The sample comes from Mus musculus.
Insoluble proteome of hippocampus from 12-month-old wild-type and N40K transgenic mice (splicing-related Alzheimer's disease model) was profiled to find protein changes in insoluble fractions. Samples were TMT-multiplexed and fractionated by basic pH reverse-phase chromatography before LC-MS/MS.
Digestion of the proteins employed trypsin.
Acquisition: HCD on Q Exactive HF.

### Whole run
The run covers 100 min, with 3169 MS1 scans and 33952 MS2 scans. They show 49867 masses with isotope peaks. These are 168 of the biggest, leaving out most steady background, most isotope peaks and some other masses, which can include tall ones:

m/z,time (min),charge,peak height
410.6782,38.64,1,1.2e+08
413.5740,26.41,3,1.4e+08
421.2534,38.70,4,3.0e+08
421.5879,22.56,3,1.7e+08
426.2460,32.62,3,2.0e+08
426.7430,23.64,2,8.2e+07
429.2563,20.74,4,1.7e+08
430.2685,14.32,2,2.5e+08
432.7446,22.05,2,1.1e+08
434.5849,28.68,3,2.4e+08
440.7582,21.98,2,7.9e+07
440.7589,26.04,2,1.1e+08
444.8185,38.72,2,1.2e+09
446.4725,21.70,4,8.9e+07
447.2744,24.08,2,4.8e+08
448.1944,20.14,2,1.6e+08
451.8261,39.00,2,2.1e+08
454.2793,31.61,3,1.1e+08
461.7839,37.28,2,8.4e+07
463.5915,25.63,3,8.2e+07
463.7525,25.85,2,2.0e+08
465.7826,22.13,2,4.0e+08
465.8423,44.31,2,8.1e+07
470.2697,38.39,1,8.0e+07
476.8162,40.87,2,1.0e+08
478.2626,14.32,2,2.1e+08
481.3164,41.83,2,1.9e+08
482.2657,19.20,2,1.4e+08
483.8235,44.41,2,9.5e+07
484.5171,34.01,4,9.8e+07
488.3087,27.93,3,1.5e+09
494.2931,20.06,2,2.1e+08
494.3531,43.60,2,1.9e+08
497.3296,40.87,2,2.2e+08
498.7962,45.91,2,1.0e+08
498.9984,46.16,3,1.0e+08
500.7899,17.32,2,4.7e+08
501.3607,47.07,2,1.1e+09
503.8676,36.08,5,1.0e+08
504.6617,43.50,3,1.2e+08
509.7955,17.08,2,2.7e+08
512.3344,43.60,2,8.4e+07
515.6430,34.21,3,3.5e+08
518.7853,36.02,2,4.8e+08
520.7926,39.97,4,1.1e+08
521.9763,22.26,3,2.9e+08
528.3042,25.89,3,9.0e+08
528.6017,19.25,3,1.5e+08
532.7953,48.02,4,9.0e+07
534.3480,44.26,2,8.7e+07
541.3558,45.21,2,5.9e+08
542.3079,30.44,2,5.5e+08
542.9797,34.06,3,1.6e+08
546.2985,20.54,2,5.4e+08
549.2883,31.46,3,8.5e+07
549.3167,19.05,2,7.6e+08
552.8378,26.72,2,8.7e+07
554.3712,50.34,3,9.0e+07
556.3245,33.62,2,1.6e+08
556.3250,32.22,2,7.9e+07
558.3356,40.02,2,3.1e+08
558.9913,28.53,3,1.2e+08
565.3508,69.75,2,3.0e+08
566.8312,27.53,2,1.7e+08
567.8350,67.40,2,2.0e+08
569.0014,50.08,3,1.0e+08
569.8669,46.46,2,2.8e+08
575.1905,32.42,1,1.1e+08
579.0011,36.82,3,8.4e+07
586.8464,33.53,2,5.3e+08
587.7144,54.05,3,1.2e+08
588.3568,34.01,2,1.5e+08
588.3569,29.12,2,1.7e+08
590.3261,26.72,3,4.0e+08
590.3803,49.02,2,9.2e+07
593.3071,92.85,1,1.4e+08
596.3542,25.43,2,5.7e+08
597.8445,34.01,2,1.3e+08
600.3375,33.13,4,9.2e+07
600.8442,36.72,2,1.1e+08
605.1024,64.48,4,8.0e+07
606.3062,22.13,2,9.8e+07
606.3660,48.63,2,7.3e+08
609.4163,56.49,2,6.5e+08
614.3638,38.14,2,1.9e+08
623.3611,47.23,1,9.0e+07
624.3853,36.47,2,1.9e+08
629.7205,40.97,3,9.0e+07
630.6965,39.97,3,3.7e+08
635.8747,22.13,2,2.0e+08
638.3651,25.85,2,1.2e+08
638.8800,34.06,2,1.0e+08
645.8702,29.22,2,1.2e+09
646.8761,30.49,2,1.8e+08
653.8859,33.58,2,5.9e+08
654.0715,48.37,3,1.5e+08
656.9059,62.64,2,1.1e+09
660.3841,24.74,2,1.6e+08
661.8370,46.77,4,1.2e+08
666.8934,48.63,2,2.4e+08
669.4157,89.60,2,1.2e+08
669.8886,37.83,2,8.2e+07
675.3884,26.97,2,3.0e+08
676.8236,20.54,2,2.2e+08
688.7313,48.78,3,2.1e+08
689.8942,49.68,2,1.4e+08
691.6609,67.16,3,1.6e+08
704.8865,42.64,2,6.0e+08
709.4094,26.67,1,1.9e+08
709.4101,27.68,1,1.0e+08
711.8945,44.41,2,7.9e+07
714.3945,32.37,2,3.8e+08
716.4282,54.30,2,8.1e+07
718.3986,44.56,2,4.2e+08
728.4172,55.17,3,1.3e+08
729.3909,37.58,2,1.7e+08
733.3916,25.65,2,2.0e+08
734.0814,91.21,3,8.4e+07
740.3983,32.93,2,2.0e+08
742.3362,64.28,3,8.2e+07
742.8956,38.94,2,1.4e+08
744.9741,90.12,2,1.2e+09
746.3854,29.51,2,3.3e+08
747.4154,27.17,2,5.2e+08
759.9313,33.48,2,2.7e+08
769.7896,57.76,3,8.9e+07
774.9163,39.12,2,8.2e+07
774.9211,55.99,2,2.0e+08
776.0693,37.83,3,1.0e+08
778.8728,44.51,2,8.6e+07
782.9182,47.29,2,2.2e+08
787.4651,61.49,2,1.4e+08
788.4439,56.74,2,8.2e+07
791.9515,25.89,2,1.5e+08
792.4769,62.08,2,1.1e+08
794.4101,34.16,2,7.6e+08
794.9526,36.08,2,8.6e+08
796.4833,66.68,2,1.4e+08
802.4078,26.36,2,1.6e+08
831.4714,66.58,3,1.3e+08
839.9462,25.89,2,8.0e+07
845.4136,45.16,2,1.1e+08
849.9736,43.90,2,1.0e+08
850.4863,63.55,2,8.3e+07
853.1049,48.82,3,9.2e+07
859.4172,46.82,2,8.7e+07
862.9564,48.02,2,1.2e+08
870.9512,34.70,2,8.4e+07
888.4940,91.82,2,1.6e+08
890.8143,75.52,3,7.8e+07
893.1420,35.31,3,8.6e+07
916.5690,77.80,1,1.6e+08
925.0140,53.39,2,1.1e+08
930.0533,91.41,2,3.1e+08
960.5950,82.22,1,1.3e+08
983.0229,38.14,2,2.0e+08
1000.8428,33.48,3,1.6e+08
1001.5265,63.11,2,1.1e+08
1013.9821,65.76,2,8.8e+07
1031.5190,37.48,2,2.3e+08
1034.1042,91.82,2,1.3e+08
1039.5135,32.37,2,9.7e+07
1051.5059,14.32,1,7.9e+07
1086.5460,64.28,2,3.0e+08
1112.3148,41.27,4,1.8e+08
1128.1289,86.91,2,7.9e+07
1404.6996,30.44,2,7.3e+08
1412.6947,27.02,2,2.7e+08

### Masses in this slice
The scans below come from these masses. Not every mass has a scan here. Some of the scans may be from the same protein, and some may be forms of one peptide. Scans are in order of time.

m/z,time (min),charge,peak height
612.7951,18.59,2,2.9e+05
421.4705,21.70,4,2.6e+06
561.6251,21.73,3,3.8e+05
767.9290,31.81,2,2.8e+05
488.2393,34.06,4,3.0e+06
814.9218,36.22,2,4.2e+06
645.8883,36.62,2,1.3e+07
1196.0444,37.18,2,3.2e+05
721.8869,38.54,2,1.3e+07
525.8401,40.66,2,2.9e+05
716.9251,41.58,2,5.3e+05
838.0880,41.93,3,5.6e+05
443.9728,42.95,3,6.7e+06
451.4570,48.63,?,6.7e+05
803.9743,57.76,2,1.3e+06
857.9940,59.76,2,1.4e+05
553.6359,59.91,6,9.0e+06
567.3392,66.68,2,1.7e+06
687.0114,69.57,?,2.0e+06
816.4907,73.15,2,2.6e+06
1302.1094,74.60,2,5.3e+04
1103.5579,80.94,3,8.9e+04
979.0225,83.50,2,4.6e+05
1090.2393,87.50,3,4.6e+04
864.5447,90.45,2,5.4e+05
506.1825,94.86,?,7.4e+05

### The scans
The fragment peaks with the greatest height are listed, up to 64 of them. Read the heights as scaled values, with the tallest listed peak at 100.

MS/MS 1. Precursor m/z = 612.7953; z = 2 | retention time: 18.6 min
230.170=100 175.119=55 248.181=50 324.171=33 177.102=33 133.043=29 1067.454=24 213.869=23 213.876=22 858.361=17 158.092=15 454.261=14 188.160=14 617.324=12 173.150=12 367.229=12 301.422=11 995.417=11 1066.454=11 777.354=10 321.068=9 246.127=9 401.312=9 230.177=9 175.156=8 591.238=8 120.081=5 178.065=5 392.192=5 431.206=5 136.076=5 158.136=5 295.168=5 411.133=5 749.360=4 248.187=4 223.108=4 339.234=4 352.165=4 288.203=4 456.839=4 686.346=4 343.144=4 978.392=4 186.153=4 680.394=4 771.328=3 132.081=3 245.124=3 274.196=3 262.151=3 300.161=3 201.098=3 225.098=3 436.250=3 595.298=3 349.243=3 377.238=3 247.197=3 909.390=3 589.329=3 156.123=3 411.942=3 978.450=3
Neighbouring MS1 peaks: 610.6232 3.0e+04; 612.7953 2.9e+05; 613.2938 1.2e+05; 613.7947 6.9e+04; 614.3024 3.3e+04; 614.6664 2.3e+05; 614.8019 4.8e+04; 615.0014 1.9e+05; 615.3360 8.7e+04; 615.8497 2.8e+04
Putative peptide: (tmt)-HSYC(cam)C(cam)IR
Match probability: 99%
Interpreted peaks: [(133.04, "immonium C(cam)"), (136.08, "immonium Y"), (158.09, "y1-NH3"), (175.12, "y1"), (230.17, "whole tag"), (288.20, "y2"), (339.23, "a1"), (367.23, "b1"), (411.13, "int SYC(cam)"), (431.21, "y3-NH3"), (436.25, "b2-H2O"), (454.26, "b2"), (589.33, "a3"), (591.24, "y4-NH3"), (617.32, "b3"), (749.36, "a4"), (771.33, "y5"), (777.35, "b4"), (858.36, "y6")]

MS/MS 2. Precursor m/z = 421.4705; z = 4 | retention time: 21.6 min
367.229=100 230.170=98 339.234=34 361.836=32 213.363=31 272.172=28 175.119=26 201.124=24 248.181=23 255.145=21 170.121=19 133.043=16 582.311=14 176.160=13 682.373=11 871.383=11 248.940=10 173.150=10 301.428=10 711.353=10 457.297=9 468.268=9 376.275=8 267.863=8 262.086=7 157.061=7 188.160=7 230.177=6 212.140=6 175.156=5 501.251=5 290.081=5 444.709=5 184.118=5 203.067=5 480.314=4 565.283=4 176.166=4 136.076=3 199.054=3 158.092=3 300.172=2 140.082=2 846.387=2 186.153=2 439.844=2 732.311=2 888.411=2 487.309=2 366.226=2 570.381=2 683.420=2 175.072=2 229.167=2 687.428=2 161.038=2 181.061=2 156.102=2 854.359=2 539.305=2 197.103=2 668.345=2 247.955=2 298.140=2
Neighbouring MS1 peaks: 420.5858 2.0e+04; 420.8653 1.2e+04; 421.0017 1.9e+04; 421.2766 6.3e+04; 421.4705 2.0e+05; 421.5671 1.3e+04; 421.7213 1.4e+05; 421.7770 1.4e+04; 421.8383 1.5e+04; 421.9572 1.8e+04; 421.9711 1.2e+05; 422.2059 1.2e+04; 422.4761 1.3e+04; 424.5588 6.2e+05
Putative peptide: (tmt)-HISDIC(cam)ENGRPR
Match probability: 99%
Interpreted peaks: [(133.04, "immonium C(cam)"), (158.09, "y1-NH3"), (175.07, "int SD-CO"), (175.12, "y1"), (184.12, "b1^2"), (201.12, "int IS"), (203.07, "int SD"), (230.17, "whole tag"), (255.15, "y2-NH3"), (262.09, "int C(cam)E-CO"), (272.17, "y2"), (290.08, "int C(cam)E"), (300.17, "y5^2"), (339.23, "a1"), (367.23, "b1"), (444.71, "y7^2"), (468.27, "y4-NH3"), (480.31, "b2"), (501.25, "y8^2"), (582.31, "y5-NH3"), (682.37, "b4"), (711.35, "y6-NH3"), (871.38, "y7-NH3"), (888.41, "y7")]

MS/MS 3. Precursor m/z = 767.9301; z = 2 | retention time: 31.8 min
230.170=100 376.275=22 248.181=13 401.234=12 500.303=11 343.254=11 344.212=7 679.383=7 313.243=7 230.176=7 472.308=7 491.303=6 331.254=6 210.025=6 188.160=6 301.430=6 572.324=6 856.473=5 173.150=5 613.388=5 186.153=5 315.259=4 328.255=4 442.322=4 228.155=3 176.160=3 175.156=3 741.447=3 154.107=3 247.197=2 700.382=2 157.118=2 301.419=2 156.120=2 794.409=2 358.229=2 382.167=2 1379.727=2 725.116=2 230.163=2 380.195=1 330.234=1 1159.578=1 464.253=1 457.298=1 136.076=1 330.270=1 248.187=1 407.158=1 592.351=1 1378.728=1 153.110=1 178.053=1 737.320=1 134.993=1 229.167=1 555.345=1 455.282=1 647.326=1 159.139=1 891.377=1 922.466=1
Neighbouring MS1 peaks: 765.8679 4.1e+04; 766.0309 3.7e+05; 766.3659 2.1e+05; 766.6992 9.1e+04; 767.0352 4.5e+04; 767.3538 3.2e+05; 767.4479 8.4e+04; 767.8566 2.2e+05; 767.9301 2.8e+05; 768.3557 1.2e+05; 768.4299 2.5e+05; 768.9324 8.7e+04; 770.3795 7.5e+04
Putative peptide: (tmt)-NGVLQDSTDK(tmt)
Match probability: 99%
Interpreted peaks: [(230.17, "whole tag"), (344.21, "b1"), (376.28, "y1"), (401.23, "b2"), (472.31, "a3"), (491.30, "y2"), (500.30, "b3"), (592.35, "y3"), (613.39, "b4"), (679.38, "y4"), (741.45, "b5"), (794.41, "y5"), (856.47, "b6"), (922.47, "y6"), (1159.58, "b9")]

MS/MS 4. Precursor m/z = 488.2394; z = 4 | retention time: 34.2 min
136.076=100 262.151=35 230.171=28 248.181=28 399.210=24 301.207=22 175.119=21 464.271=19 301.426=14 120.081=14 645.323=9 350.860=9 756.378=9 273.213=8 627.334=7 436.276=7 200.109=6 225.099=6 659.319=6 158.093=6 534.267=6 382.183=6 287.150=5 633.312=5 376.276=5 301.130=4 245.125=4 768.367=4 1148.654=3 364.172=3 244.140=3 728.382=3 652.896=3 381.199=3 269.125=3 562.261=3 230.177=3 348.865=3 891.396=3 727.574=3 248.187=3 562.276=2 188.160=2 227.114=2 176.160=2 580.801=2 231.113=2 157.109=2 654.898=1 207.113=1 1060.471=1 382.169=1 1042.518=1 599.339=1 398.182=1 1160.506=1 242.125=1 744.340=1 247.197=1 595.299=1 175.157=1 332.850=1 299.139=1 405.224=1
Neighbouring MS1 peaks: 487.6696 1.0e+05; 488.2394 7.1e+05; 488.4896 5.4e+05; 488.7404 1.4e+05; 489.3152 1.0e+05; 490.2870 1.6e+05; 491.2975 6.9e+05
Putative peptide: (tmt)-AYYEFREEAYHSR
Match probability: 99%
Interpreted peaks: [(120.08, "immonium F"), (136.08, "immonium Y"), (157.11, "y1-H2O"), (158.09, "y1-NH3"), (175.12, "y1"), (200.11, "y3^2"), (225.10, "int HS"), (230.17, "whole tag"), (244.14, "y2-H2O"), (245.13, "y2-NH3"), (262.15, "y2"), (273.21, "a1"), (301.13, "int YH"), (301.21, "b1"), (381.20, "y3-H2O"), (382.18, "y3-NH3"), (399.21, "y3"), (436.28, "a2"), (464.27, "b2"), (562.26, "int EFRE"), (562.28, "y4"), (599.34, "a3"), (627.33, "b3"), (633.31, "y5"), (659.32, "b8^2"), (728.38, "a4"), (744.34, "y6-H2O"), (756.38, "b4"), (891.40, "y7"), (1042.52, "b6-NH3")]

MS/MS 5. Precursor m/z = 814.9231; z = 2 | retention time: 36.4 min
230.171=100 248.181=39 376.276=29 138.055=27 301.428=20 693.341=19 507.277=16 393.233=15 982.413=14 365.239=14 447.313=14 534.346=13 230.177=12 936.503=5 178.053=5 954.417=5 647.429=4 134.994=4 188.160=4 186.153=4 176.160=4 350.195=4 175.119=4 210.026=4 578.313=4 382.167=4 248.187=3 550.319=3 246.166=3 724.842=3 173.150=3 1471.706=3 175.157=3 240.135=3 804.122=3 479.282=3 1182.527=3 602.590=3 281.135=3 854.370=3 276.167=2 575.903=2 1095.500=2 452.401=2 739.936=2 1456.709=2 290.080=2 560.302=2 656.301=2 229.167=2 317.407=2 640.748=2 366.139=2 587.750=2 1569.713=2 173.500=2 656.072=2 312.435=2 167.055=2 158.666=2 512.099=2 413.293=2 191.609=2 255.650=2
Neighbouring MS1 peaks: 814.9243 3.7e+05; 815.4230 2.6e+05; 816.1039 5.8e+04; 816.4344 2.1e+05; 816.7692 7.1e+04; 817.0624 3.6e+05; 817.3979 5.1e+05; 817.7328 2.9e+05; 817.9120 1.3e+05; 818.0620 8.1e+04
Putative peptide: (tmt)-YNADC(cam)ELSAK(tmt)
Match probability: 99%
Interpreted peaks: [(230.17, "whole tag"), (365.24, "a1"), (376.28, "y1"), (393.23, "b1"), (447.31, "y2"), (479.28, "a2"), (507.28, "b2"), (534.35, "y3"), (550.32, "a3"), (560.30, "b3-H2O"), (578.31, "b3"), (647.43, "y4"), (693.34, "b4"), (936.50, "y6"), (954.42, "a6"), (982.41, "b6"), (1095.50, "b7"), (1182.53, "b8")]

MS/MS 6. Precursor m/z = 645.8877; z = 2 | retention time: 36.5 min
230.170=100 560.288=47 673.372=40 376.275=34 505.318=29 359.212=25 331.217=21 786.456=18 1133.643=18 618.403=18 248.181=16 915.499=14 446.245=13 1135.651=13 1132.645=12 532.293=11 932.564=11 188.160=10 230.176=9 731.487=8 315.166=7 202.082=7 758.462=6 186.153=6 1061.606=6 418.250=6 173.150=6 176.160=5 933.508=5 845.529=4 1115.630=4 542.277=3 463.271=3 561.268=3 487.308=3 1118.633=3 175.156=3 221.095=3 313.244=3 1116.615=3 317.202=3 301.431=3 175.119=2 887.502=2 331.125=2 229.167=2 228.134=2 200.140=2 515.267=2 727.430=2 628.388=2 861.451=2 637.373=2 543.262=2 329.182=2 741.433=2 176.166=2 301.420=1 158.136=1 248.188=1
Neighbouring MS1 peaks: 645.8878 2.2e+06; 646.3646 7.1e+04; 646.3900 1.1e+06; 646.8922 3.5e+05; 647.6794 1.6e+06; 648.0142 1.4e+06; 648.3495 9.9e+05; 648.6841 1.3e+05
Putative peptide: (tmt)-ESNLIEK(tmt)
Match probability: 99%
Interpreted peaks: [(200.14, "int NL-CO"), (202.08, "int SN"), (228.13, "int NL"), (230.17, "whole tag"), (315.17, "int SNL"), (331.22, "a1"), (359.21, "b1"), (376.28, "y1"), (418.25, "a2"), (446.25, "b2"), (487.31, "y2-H2O"), (505.32, "y2"), (532.29, "a3"), (542.28, "b3-H2O"), (543.26, "b3-NH3"), (560.29, "b3"), (618.40, "y3"), (637.37, "precursor-NH3^2"), (673.37, "b4"), (731.49, "y4"), (758.46, "a5"), (786.46, "b5"), (845.53, "y5"), (887.50, "a6"), (915.50, "b6"), (932.56, "y6")]

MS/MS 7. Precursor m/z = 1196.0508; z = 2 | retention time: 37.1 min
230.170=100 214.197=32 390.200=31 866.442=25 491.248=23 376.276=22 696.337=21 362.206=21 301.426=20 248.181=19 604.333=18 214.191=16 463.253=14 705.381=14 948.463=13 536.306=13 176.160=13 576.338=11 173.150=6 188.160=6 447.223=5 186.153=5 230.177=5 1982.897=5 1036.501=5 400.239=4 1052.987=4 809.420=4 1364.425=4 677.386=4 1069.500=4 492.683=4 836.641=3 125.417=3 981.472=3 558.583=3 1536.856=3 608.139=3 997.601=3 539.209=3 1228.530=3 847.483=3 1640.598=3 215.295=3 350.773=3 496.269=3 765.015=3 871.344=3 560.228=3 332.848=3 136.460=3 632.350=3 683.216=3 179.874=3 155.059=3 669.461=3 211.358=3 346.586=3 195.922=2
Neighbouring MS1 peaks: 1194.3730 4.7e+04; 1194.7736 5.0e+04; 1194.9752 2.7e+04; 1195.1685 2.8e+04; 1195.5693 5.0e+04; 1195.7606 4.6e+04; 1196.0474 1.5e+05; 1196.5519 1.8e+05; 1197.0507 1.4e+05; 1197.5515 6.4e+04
Putative peptide: (tmt)-C(cam)TLTQDSQC(cam)SDGLC(cam)C(cam)K(tmt)
Match probability: 99%
Interpreted peaks: [(230.17, "whole tag"), (362.21, "a1"), (376.28, "y1"), (390.20, "b1"), (463.25, "a2"), (491.25, "b2"), (536.31, "y2"), (576.34, "a3"), (604.33, "b3"), (677.39, "a4"), (696.34, "y3"), (705.38, "b4"), (809.42, "y4"), (866.44, "y5"), (948.46, "b6"), (981.47, "y6"), (1228.53, "y8")]

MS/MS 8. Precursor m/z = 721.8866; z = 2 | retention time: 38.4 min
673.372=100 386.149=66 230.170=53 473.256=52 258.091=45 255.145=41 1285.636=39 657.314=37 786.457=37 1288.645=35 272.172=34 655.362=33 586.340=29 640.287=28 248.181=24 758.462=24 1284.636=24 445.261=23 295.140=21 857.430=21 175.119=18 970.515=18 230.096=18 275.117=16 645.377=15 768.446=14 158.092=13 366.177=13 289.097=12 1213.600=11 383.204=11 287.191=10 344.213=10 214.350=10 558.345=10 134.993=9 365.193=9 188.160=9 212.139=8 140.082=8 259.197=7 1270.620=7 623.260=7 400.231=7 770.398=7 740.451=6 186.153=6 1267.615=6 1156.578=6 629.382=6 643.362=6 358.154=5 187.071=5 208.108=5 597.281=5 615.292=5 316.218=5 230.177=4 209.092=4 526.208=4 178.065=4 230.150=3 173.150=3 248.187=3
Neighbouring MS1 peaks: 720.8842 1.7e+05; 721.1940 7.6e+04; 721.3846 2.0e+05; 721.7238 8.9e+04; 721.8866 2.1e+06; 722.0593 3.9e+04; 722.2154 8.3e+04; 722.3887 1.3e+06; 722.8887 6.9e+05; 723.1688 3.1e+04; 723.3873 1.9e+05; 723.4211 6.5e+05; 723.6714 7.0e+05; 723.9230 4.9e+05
Putative peptide: (tmt)-GGEISIPC(cam)QPR
Match probability: 99%
Interpreted peaks: [(158.09, "y1-NH3"), (175.12, "y1"), (187.07, "int GE"), (230.10, "int PC(cam)-CO"), (230.17, "whole tag"), (255.15, "y2-NH3"), (258.09, "int PC(cam)"), (259.20, "a1"), (272.17, "y2"), (287.19, "b1"), (289.10, "int C(cam)Q"), (316.22, "a2"), (344.21, "b2"), (383.20, "y3-NH3"), (386.15, "int PC(cam)Q"), (400.23, "y3"), (445.26, "a3"), (473.26, "b3"), (558.35, "a4"), (586.34, "b4"), (640.29, "y5-NH3"), (645.38, "a5"), (655.36, "b5-H2O"), (657.31, "y5"), (673.37, "b5"), (758.46, "a6"), (768.45, "b6-H2O"), (770.40, "y6"), (786.46, "b6"), (857.43, "y7"), (970.52, "y8"), (1156.58, "y10")]

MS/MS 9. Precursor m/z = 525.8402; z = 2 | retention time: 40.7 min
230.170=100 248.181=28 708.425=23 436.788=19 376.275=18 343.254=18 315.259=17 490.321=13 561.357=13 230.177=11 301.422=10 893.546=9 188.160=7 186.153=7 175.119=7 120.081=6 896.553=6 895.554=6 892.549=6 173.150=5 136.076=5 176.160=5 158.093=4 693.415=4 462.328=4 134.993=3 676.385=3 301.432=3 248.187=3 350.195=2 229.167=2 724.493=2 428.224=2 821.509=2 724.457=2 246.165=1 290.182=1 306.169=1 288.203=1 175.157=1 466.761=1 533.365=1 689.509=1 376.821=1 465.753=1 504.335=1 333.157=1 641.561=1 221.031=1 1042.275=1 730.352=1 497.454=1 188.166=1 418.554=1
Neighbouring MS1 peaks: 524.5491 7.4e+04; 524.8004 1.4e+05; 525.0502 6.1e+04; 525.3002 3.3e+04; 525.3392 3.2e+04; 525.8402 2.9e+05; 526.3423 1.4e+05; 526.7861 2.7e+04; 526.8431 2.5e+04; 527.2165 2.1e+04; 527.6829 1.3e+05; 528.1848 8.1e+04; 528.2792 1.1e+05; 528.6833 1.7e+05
Putative peptide: unassigned

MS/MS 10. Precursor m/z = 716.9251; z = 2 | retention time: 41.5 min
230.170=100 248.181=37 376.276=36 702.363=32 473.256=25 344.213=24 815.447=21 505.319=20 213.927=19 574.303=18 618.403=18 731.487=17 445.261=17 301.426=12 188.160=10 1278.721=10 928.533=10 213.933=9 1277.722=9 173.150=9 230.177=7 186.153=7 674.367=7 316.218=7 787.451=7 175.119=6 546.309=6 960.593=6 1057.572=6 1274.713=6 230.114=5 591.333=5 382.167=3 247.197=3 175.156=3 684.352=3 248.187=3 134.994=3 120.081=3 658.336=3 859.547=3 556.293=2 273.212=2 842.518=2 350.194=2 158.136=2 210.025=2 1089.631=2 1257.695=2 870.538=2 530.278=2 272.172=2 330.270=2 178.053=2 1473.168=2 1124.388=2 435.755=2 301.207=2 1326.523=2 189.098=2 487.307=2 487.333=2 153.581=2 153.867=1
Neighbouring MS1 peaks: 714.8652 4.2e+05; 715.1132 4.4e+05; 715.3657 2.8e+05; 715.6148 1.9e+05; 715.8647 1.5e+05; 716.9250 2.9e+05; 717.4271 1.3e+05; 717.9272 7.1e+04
Putative peptide: (tmt)-NETQLLEK(tmt)
Match probability: 99%
Interpreted peaks: [(230.11, "int TQ"), (230.17, "whole tag"), (316.22, "a1"), (344.21, "b1"), (376.28, "y1"), (445.26, "a2"), (473.26, "b2"), (487.31, "y2-H2O"), (505.32, "y2"), (546.31, "a3"), (556.29, "b3-H2O"), (574.30, "b3"), (618.40, "y3"), (674.37, "a4"), (684.35, "b4-H2O"), (702.36, "b4"), (731.49, "y4"), (787.45, "a5"), (815.45, "b5"), (842.52, "y5-NH3"), (859.55, "y5"), (928.53, "b6"), (960.59, "y6"), (1057.57, "b7"), (1089.63, "y7")]

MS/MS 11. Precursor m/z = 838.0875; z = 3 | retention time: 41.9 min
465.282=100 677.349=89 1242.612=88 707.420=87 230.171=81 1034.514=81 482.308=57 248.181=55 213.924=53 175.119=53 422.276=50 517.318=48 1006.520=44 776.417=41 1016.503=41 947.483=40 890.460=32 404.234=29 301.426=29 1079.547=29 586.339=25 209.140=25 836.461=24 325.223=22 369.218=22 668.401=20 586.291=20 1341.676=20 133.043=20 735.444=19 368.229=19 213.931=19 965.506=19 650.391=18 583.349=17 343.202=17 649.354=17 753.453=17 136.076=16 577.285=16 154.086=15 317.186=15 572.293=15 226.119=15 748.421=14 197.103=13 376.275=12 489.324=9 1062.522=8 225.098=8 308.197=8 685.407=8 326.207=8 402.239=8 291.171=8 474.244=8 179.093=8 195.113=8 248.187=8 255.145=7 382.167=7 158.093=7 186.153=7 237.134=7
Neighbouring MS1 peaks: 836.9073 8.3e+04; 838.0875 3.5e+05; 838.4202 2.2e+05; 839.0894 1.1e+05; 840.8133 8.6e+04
Putative peptide: (tmt)-SSLC(cam)VNGSHVYNEEPQPPLR
Match probability: 99%
Interpreted peaks: [(133.04, "immonium C(cam)"), (136.08, "immonium Y"), (158.09, "y1-NH3"), (175.12, "y1"), (195.11, "int PP"), (197.10, "int SH-CO"), (209.14, "int HV-CO"), (225.10, "int SH"), (226.12, "int PQ"), (230.17, "whole tag"), (237.13, "int HV"), (308.20, "int PPL"), (368.23, "y3-NH3"), (404.23, "b2"), (465.28, "y4-NH3"), (482.31, "y4"), (489.32, "a3"), (517.32, "b3"), (577.29, "b9-H2O^2"), (586.29, "b9^2"), (649.35, "a4"), (677.35, "b4"), (707.42, "y6"), (748.42, "a5"), (776.42, "b5"), (836.46, "y7"), (890.46, "b6"), (947.48, "b7"), (965.51, "y8"), (1006.52, "a8"), (1016.50, "b8-H2O"), (1034.51, "b8"), (1062.52, "y9-NH3"), (1079.55, "y9"), (1242.61, "y10"), (1341.68, "y11")]

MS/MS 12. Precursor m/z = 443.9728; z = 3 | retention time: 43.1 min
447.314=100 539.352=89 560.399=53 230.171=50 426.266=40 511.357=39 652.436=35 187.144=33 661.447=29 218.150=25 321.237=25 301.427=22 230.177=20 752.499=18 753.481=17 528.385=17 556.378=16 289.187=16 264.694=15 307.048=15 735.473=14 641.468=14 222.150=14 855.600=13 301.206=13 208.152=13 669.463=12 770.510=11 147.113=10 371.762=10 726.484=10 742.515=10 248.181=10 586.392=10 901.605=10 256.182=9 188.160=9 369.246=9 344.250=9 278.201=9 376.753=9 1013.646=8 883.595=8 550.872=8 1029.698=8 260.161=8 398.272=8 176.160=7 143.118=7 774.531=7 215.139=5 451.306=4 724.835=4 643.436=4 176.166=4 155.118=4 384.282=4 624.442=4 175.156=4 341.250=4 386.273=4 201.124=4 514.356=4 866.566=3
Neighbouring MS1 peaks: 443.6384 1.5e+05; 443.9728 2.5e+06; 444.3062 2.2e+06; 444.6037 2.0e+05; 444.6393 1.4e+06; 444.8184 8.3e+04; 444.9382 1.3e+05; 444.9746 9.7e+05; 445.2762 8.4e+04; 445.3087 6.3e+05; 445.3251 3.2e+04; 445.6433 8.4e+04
Putative peptide: (tmt)-GLRLTIAK(tmt)
Match probability: 95%
Interpreted peaks: [(187.14, "int LT-CO"), (215.14, "int LT"), (230.17, "whole tag"), (376.75, "b5-H2O^2"), (447.31, "y2"), (528.39, "a3"), (539.35, "b3-NH3"), (556.38, "b3"), (560.40, "y3"), (641.47, "a4"), (643.44, "y4-H2O"), (652.44, "b4-NH3"), (661.45, "y4"), (669.46, "b4"), (742.52, "a5"), (752.50, "b5-H2O"), (753.48, "b5-NH3"), (770.51, "b5"), (774.53, "y5"), (855.60, "a6"), (866.57, "b6-NH3"), (883.60, "b6")]

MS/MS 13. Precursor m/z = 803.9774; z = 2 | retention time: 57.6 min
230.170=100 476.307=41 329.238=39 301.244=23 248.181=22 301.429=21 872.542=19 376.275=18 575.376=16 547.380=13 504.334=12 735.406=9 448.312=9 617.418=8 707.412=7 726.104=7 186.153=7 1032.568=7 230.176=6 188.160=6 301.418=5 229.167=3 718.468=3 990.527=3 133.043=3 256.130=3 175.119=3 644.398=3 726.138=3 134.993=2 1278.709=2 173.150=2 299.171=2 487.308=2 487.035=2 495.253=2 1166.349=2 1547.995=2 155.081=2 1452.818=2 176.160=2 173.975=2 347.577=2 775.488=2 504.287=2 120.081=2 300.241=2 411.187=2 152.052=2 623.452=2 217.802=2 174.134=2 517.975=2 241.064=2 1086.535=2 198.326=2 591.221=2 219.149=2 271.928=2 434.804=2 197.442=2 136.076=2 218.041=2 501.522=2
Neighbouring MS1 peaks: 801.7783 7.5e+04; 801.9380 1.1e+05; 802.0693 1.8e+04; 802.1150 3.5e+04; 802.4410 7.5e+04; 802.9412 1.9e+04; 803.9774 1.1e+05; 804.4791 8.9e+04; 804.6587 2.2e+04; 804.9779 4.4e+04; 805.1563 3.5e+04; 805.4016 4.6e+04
Putative peptide: (tmt)-VFVC(cam)PGTLQK(tmt)
Match probability: 99%
Interpreted peaks: [(120.08, "immonium F"), (133.04, "immonium C(cam)"), (155.08, "int PG"), (230.17, "whole tag"), (256.13, "int PGT"), (301.24, "a1"), (329.24, "b1"), (376.28, "y1"), (448.31, "a2"), (476.31, "b2"), (487.31, "y2-NH3"), (504.33, "y2"), (547.38, "a3"), (575.38, "b3"), (617.42, "y3"), (707.41, "a4"), (718.47, "y4"), (735.41, "b4"), (775.49, "y5"), (872.54, "y6"), (990.53, "b7"), (1032.57, "y7"), (1278.71, "y9")]

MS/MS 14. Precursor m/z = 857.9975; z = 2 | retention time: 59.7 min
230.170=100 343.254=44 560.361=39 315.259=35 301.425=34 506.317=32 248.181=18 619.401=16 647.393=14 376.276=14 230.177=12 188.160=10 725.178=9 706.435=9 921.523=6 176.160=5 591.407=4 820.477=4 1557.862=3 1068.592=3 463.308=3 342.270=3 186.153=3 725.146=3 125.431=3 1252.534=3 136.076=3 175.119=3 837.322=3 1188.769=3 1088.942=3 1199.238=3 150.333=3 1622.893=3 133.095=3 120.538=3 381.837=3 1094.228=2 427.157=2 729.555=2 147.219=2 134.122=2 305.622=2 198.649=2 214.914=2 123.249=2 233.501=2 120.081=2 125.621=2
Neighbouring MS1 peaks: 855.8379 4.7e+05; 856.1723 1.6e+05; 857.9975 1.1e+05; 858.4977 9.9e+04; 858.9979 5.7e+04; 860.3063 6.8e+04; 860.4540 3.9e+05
Putative peptide: (tmt)-IYISNTFSPSK(tmt)
Match probability: 99%
Interpreted peaks: [(120.08, "immonium F"), (136.08, "immonium Y"), (230.17, "whole tag"), (315.26, "a1"), (343.25, "b1"), (376.28, "y1"), (463.31, "y2"), (506.32, "b2"), (560.36, "y3"), (591.41, "a3"), (619.40, "b3"), (647.39, "y4"), (706.44, "b4"), (820.48, "b5"), (921.52, "b6"), (1068.59, "b7")]

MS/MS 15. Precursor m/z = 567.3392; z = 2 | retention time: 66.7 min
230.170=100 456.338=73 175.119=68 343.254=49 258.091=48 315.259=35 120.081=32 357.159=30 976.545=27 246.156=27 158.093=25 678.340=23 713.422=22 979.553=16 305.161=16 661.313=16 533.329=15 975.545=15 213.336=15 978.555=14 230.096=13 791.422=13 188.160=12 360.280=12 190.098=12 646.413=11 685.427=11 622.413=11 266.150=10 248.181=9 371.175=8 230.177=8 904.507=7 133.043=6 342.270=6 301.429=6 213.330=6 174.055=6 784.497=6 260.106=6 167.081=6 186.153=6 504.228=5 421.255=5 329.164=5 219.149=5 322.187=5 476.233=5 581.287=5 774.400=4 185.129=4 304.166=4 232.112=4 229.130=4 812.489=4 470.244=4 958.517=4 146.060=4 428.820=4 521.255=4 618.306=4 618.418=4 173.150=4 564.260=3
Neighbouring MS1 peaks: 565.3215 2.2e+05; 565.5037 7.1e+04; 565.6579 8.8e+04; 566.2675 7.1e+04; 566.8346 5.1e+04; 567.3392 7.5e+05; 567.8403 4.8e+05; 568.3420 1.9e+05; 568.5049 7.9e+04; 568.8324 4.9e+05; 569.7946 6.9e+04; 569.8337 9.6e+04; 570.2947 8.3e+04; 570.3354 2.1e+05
Putative peptide: (tmt)-ILPC(cam)VFR
Match probability: 99%
Interpreted peaks: [(120.08, "immonium F"), (133.04, "immonium C(cam)"), (158.09, "y1-NH3"), (175.12, "y1"), (230.10, "int PC(cam)-CO"), (230.17, "whole tag"), (232.11, "int C(cam)V-CO"), (258.09, "int PC(cam)"), (260.11, "int C(cam)V"), (305.16, "y2-NH3"), (315.26, "a1"), (322.19, "y2"), (343.25, "b1"), (357.16, "int PC(cam)V"), (371.18, "int LPC(cam)"), (421.26, "y3"), (456.34, "b2"), (470.24, "int LPC(cam)V"), (504.23, "int PC(cam)VF"), (564.26, "y4-NH3"), (581.29, "y4"), (661.31, "y5-NH3"), (678.34, "y5"), (685.43, "a4"), (713.42, "b4"), (774.40, "y6-NH3"), (784.50, "a5"), (791.42, "y6"), (812.49, "b5")]

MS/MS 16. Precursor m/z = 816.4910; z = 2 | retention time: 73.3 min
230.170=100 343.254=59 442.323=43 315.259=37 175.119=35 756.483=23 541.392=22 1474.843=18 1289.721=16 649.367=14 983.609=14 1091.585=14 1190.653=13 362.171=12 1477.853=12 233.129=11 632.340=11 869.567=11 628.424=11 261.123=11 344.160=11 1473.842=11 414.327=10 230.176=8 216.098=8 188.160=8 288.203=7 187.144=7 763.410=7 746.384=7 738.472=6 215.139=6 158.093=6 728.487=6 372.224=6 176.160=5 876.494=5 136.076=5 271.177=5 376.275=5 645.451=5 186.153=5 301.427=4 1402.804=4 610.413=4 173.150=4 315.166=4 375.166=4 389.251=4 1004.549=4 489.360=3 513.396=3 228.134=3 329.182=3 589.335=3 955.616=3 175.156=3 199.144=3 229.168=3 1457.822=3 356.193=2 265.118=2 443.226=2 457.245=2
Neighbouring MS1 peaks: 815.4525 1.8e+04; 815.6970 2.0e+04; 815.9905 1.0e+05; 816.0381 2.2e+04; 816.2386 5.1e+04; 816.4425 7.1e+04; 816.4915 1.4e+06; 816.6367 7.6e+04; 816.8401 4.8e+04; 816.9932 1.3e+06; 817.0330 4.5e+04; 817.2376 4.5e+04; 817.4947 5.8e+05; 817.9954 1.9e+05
Putative peptide: (tmt)-LVVSQLNPYTLR
Match probability: 99%
Interpreted peaks: [(136.08, "immonium Y"), (158.09, "y1-NH3"), (175.12, "y1"), (187.14, "int TL-CO"), (199.14, "int VV"), (215.14, "int TL"), (216.10, "int SQ"), (228.13, "int LN"), (230.17, "whole tag"), (233.13, "int PY-CO"), (261.12, "int PY"), (265.12, "int YT"), (271.18, "y2-NH3"), (288.20, "y2"), (315.17, "int VSQ"), (315.26, "a1"), (329.18, "int SQL"), (343.25, "b1"), (344.16, "int PYT-H2O"), (356.19, "int QLN"), (362.17, "int PYT"), (372.22, "y3-NH3"), (375.17, "int NPY"), (389.25, "y3"), (414.33, "a2"), (442.32, "b2"), (443.23, "int SQLN"), (513.40, "a3"), (541.39, "b3"), (610.41, "b4-H2O"), (628.42, "b4"), (632.34, "y5-NH3"), (649.37, "y5"), (728.49, "a5"), (738.47, "b5-H2O"), (746.38, "y6-NH3"), (756.48, "b5"), (763.41, "y6"), (869.57, "b6"), (876.49, "y7"), (955.62, "a7"), (983.61, "b7"), (1004.55, "y8"), (1091.59, "y9"), (1190.65, "y10"), (1289.72, "y11")]

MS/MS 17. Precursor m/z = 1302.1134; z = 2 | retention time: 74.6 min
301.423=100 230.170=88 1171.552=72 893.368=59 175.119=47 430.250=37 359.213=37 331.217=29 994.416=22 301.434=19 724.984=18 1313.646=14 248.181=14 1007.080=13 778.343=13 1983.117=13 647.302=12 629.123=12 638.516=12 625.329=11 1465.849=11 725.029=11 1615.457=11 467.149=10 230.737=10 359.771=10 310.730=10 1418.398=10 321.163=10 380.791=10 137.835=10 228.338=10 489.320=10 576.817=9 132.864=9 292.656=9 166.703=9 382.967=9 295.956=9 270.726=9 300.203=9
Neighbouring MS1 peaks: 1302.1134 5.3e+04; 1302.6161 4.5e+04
Putative peptide: (tmt)-EAC(cam)GMDTLPLN(deam)GNFNNSYSLR
Match probability: 85%
Interpreted peaks: [(175.12, "y1"), (230.17, "whole tag"), (331.22, "a1"), (359.21, "b1"), (430.25, "b2"), (625.33, "y5"), (647.30, "b4"), (778.34, "b5"), (893.37, "b6"), (994.42, "b7"), (1171.55, "y10")]

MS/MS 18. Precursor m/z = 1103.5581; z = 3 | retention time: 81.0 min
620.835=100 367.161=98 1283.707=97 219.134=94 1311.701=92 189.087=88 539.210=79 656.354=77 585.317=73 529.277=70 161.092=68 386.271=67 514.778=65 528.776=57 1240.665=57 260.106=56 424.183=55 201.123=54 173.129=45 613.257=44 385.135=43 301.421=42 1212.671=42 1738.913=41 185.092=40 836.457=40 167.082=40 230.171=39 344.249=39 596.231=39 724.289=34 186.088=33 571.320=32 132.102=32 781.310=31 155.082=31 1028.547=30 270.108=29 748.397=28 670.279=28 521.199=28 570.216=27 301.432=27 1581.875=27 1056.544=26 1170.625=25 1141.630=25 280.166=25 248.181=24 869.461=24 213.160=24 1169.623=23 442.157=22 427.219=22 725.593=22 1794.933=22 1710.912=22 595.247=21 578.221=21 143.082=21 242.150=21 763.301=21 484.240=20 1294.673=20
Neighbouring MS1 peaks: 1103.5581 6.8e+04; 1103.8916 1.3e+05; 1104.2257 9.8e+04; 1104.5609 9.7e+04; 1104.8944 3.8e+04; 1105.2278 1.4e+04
Putative peptide: (tmt)-RPSHEGYLAAPSLEGPGPDGDGQMQLVTSL
Match probability: 90%
Interpreted peaks: [(132.10, "y1"), (201.12, "y2-H2O"), (219.13, "y2"), (230.17, "whole tag"), (270.11, "int GPD"), (367.16, "int PGPD"), (385.14, "int PDGD"), (386.27, "b1"), (424.18, "int PGPDG"), (427.22, "int PSLE"), (442.16, "int PDGDG"), (484.24, "int PSLEG"), (528.78, "b7^2"), (529.28, "b7^2+i"), (539.21, "int PGPDGD"), (570.22, "int PDGDGQ"), (585.32, "b8^2"), (620.84, "b9^2"), (656.35, "b10^2"), (748.40, "b12^2"), (836.46, "b5"), (869.46, "b14^2"), (1028.55, "a7"), (1056.54, "b7"), (1141.63, "a8"), (1169.62, "b8"), (1170.63, "b8+i"), (1212.67, "a9"), (1240.67, "b9"), (1283.71, "a10"), (1294.67, "b10-NH3"), (1311.70, "b10"), (1794.93, "b15")]

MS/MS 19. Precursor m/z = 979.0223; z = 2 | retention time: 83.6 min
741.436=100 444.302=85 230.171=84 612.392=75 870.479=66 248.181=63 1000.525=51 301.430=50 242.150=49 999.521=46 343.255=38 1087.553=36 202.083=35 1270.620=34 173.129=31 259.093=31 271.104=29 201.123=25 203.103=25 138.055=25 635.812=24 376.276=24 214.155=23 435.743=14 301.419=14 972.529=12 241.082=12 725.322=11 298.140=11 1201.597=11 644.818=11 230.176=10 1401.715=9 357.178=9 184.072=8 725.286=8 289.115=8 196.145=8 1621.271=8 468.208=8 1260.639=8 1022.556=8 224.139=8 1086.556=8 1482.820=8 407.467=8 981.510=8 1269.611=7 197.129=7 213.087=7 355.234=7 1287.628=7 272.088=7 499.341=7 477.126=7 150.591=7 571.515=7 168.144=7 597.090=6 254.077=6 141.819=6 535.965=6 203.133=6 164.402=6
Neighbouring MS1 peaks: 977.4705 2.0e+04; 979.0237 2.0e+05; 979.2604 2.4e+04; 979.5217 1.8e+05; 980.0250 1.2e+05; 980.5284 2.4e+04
Putative peptide: (tmt)-LTPAEEESNSLQLLSP
Match probability: 99%
Interpreted peaks: [(203.10, "y2"), (230.17, "whole tag"), (271.10, "int SNS-H2O"), (289.12, "int SNS"), (298.14, "int PAE"), (343.26, "b1"), (355.23, "int LQL"), (444.30, "b2"), (612.39, "b4"), (741.44, "b5"), (870.48, "b6"), (981.51, "b7-H2O"), (999.52, "b7"), (1000.53, "b7+i"), (1086.56, "b8"), (1269.61, "b10-H2O"), (1287.63, "b10")]

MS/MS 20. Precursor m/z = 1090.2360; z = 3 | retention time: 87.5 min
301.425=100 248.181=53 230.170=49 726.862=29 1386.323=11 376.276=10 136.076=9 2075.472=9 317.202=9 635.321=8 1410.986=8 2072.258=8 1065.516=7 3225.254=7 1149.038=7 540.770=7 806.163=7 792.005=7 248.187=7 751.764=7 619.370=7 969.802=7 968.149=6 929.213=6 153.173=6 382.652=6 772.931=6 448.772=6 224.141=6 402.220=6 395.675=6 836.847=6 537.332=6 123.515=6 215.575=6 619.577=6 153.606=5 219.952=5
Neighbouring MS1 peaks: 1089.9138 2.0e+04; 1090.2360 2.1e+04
Putative peptide: not identified

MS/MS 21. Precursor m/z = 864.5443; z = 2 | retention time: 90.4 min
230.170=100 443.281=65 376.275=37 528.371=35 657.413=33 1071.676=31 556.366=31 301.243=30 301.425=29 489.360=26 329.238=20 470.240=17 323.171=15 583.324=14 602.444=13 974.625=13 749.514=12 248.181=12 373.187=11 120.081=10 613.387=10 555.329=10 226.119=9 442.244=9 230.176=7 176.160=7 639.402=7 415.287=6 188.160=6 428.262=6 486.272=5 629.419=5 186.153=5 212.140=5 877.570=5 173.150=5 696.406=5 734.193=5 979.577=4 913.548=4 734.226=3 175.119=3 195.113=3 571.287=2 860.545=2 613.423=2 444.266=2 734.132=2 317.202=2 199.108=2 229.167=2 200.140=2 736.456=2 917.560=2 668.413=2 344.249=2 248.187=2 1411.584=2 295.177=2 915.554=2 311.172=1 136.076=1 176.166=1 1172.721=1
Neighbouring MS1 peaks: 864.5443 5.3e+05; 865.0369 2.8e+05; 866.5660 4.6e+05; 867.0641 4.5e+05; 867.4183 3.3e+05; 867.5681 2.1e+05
Putative peptide: (tmt)-VNITPPQFILK(tmt)
Match probability: 99%
Interpreted peaks: [(120.08, "immonium F"), (195.11, "int PP"), (199.11, "int TP"), (226.12, "int PQ"), (230.17, "whole tag"), (301.24, "a1"), (323.17, "int PPQ"), (329.24, "b1"), (373.19, "int PQF"), (376.28, "y1"), (415.29, "a2"), (443.28, "b2"), (470.24, "int PPQF"), (486.27, "int PQFI"), (489.36, "y2"), (528.37, "a3"), (556.37, "b3"), (583.32, "int PPQFI"), (602.44, "y3"), (629.42, "a4"), (639.40, "b4-H2O"), (657.41, "b4"), (696.41, "int PPQFIL"), (736.46, "b5-H2O"), (749.51, "y4"), (860.55, "y5-NH3"), (877.57, "y5"), (974.63, "y6"), (979.58, "b7"), (1071.68, "y7"), (1172.72, "y8")]

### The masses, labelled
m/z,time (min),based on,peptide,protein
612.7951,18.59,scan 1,(tmt)-HSYC(cam)C(cam)IR,Adgrl1
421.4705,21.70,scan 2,(tmt)-HISDIC(cam)ENGRPR,Adam22 (or a close relative)
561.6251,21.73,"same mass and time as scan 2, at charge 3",(tmt)-HISDIC(cam)ENGRPR,Adam22 (or a close relative)
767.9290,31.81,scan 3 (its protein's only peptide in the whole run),(tmt)-NGVLQDSTDK(tmt),Slc5a6 (rests on one peptide)
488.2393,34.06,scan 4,(tmt)-AYYEFREEAYHSR,Hnrnpul2
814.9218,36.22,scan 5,(tmt)-YNADC(cam)ELSAK(tmt),Mtx3
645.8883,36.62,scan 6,(tmt)-ESNLIEK(tmt),Mtx3
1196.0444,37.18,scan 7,(tmt)-C(cam)TLTQDSQC(cam)SDGLC(cam)C(cam)K(tmt),Adam22 (or a close relative)
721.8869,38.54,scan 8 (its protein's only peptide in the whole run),(tmt)-GGEISIPC(cam)QPR,Cntn2 (rests on one peptide)
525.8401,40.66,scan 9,unlabelled,-
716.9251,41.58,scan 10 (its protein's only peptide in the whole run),(tmt)-NETQLLEK(tmt),Ccdc39 (rests on one peptide)
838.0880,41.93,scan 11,(tmt)-SSLC(cam)VNGSHVYNEEPQPPLR,Rab11fip5
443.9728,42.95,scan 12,(tmt)-GLRLTIAK(tmt),Cacna2d3
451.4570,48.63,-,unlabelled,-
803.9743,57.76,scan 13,(tmt)-VFVC(cam)PGTLQK(tmt),a variant or close relative of Adgrl1
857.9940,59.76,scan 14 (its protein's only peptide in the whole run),(tmt)-IYISNTFSPSK(tmt),Smarcd2 (rests on one peptide)
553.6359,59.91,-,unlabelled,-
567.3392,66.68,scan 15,(tmt)-ILPC(cam)VFR,Ipo11
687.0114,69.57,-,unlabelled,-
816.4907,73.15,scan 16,(tmt)-LVVSQLNPYTLR,Adgrl1
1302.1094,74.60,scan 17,(tmt)-EAC(cam)GMDTLPLN(deam)GNFNNSYSLR,Adgrl1
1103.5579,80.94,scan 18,(tmt)-RPSHEGYLAAPSLEGPGPDGDGQMQLVTSL,Adgrl1
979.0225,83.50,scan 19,(tmt)-LTPAEEESNSLQLLSP,Mtx3
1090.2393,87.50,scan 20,unlabelled,-
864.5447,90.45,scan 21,(tmt)-VNITPPQFILK(tmt),Adam22 (or a close relative)
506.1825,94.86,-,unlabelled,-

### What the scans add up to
- Scans 1, 13, 16, 17 and 18: 5 peptides of Adhesion G protein-coupled receptor L1 (Adgrl1, Q80TR1) or of its close relatives.
- Scans 2, 7 and 21: 3 peptides of Isoform 9 of Disintegrin and metalloproteinase domain-containing protein 22 (Adam22, Q9R1V6-11). These scans cover residues 205-215, 475-490 and 818-829 of its 970 residues. Each could also come from a close relative.
- Scans 5, 6 and 19: 3 peptides of Metaxin (Mtx3, D3YTP3). These scans cover residues 78-87, 270-276 and 297-312 of its 312 residues.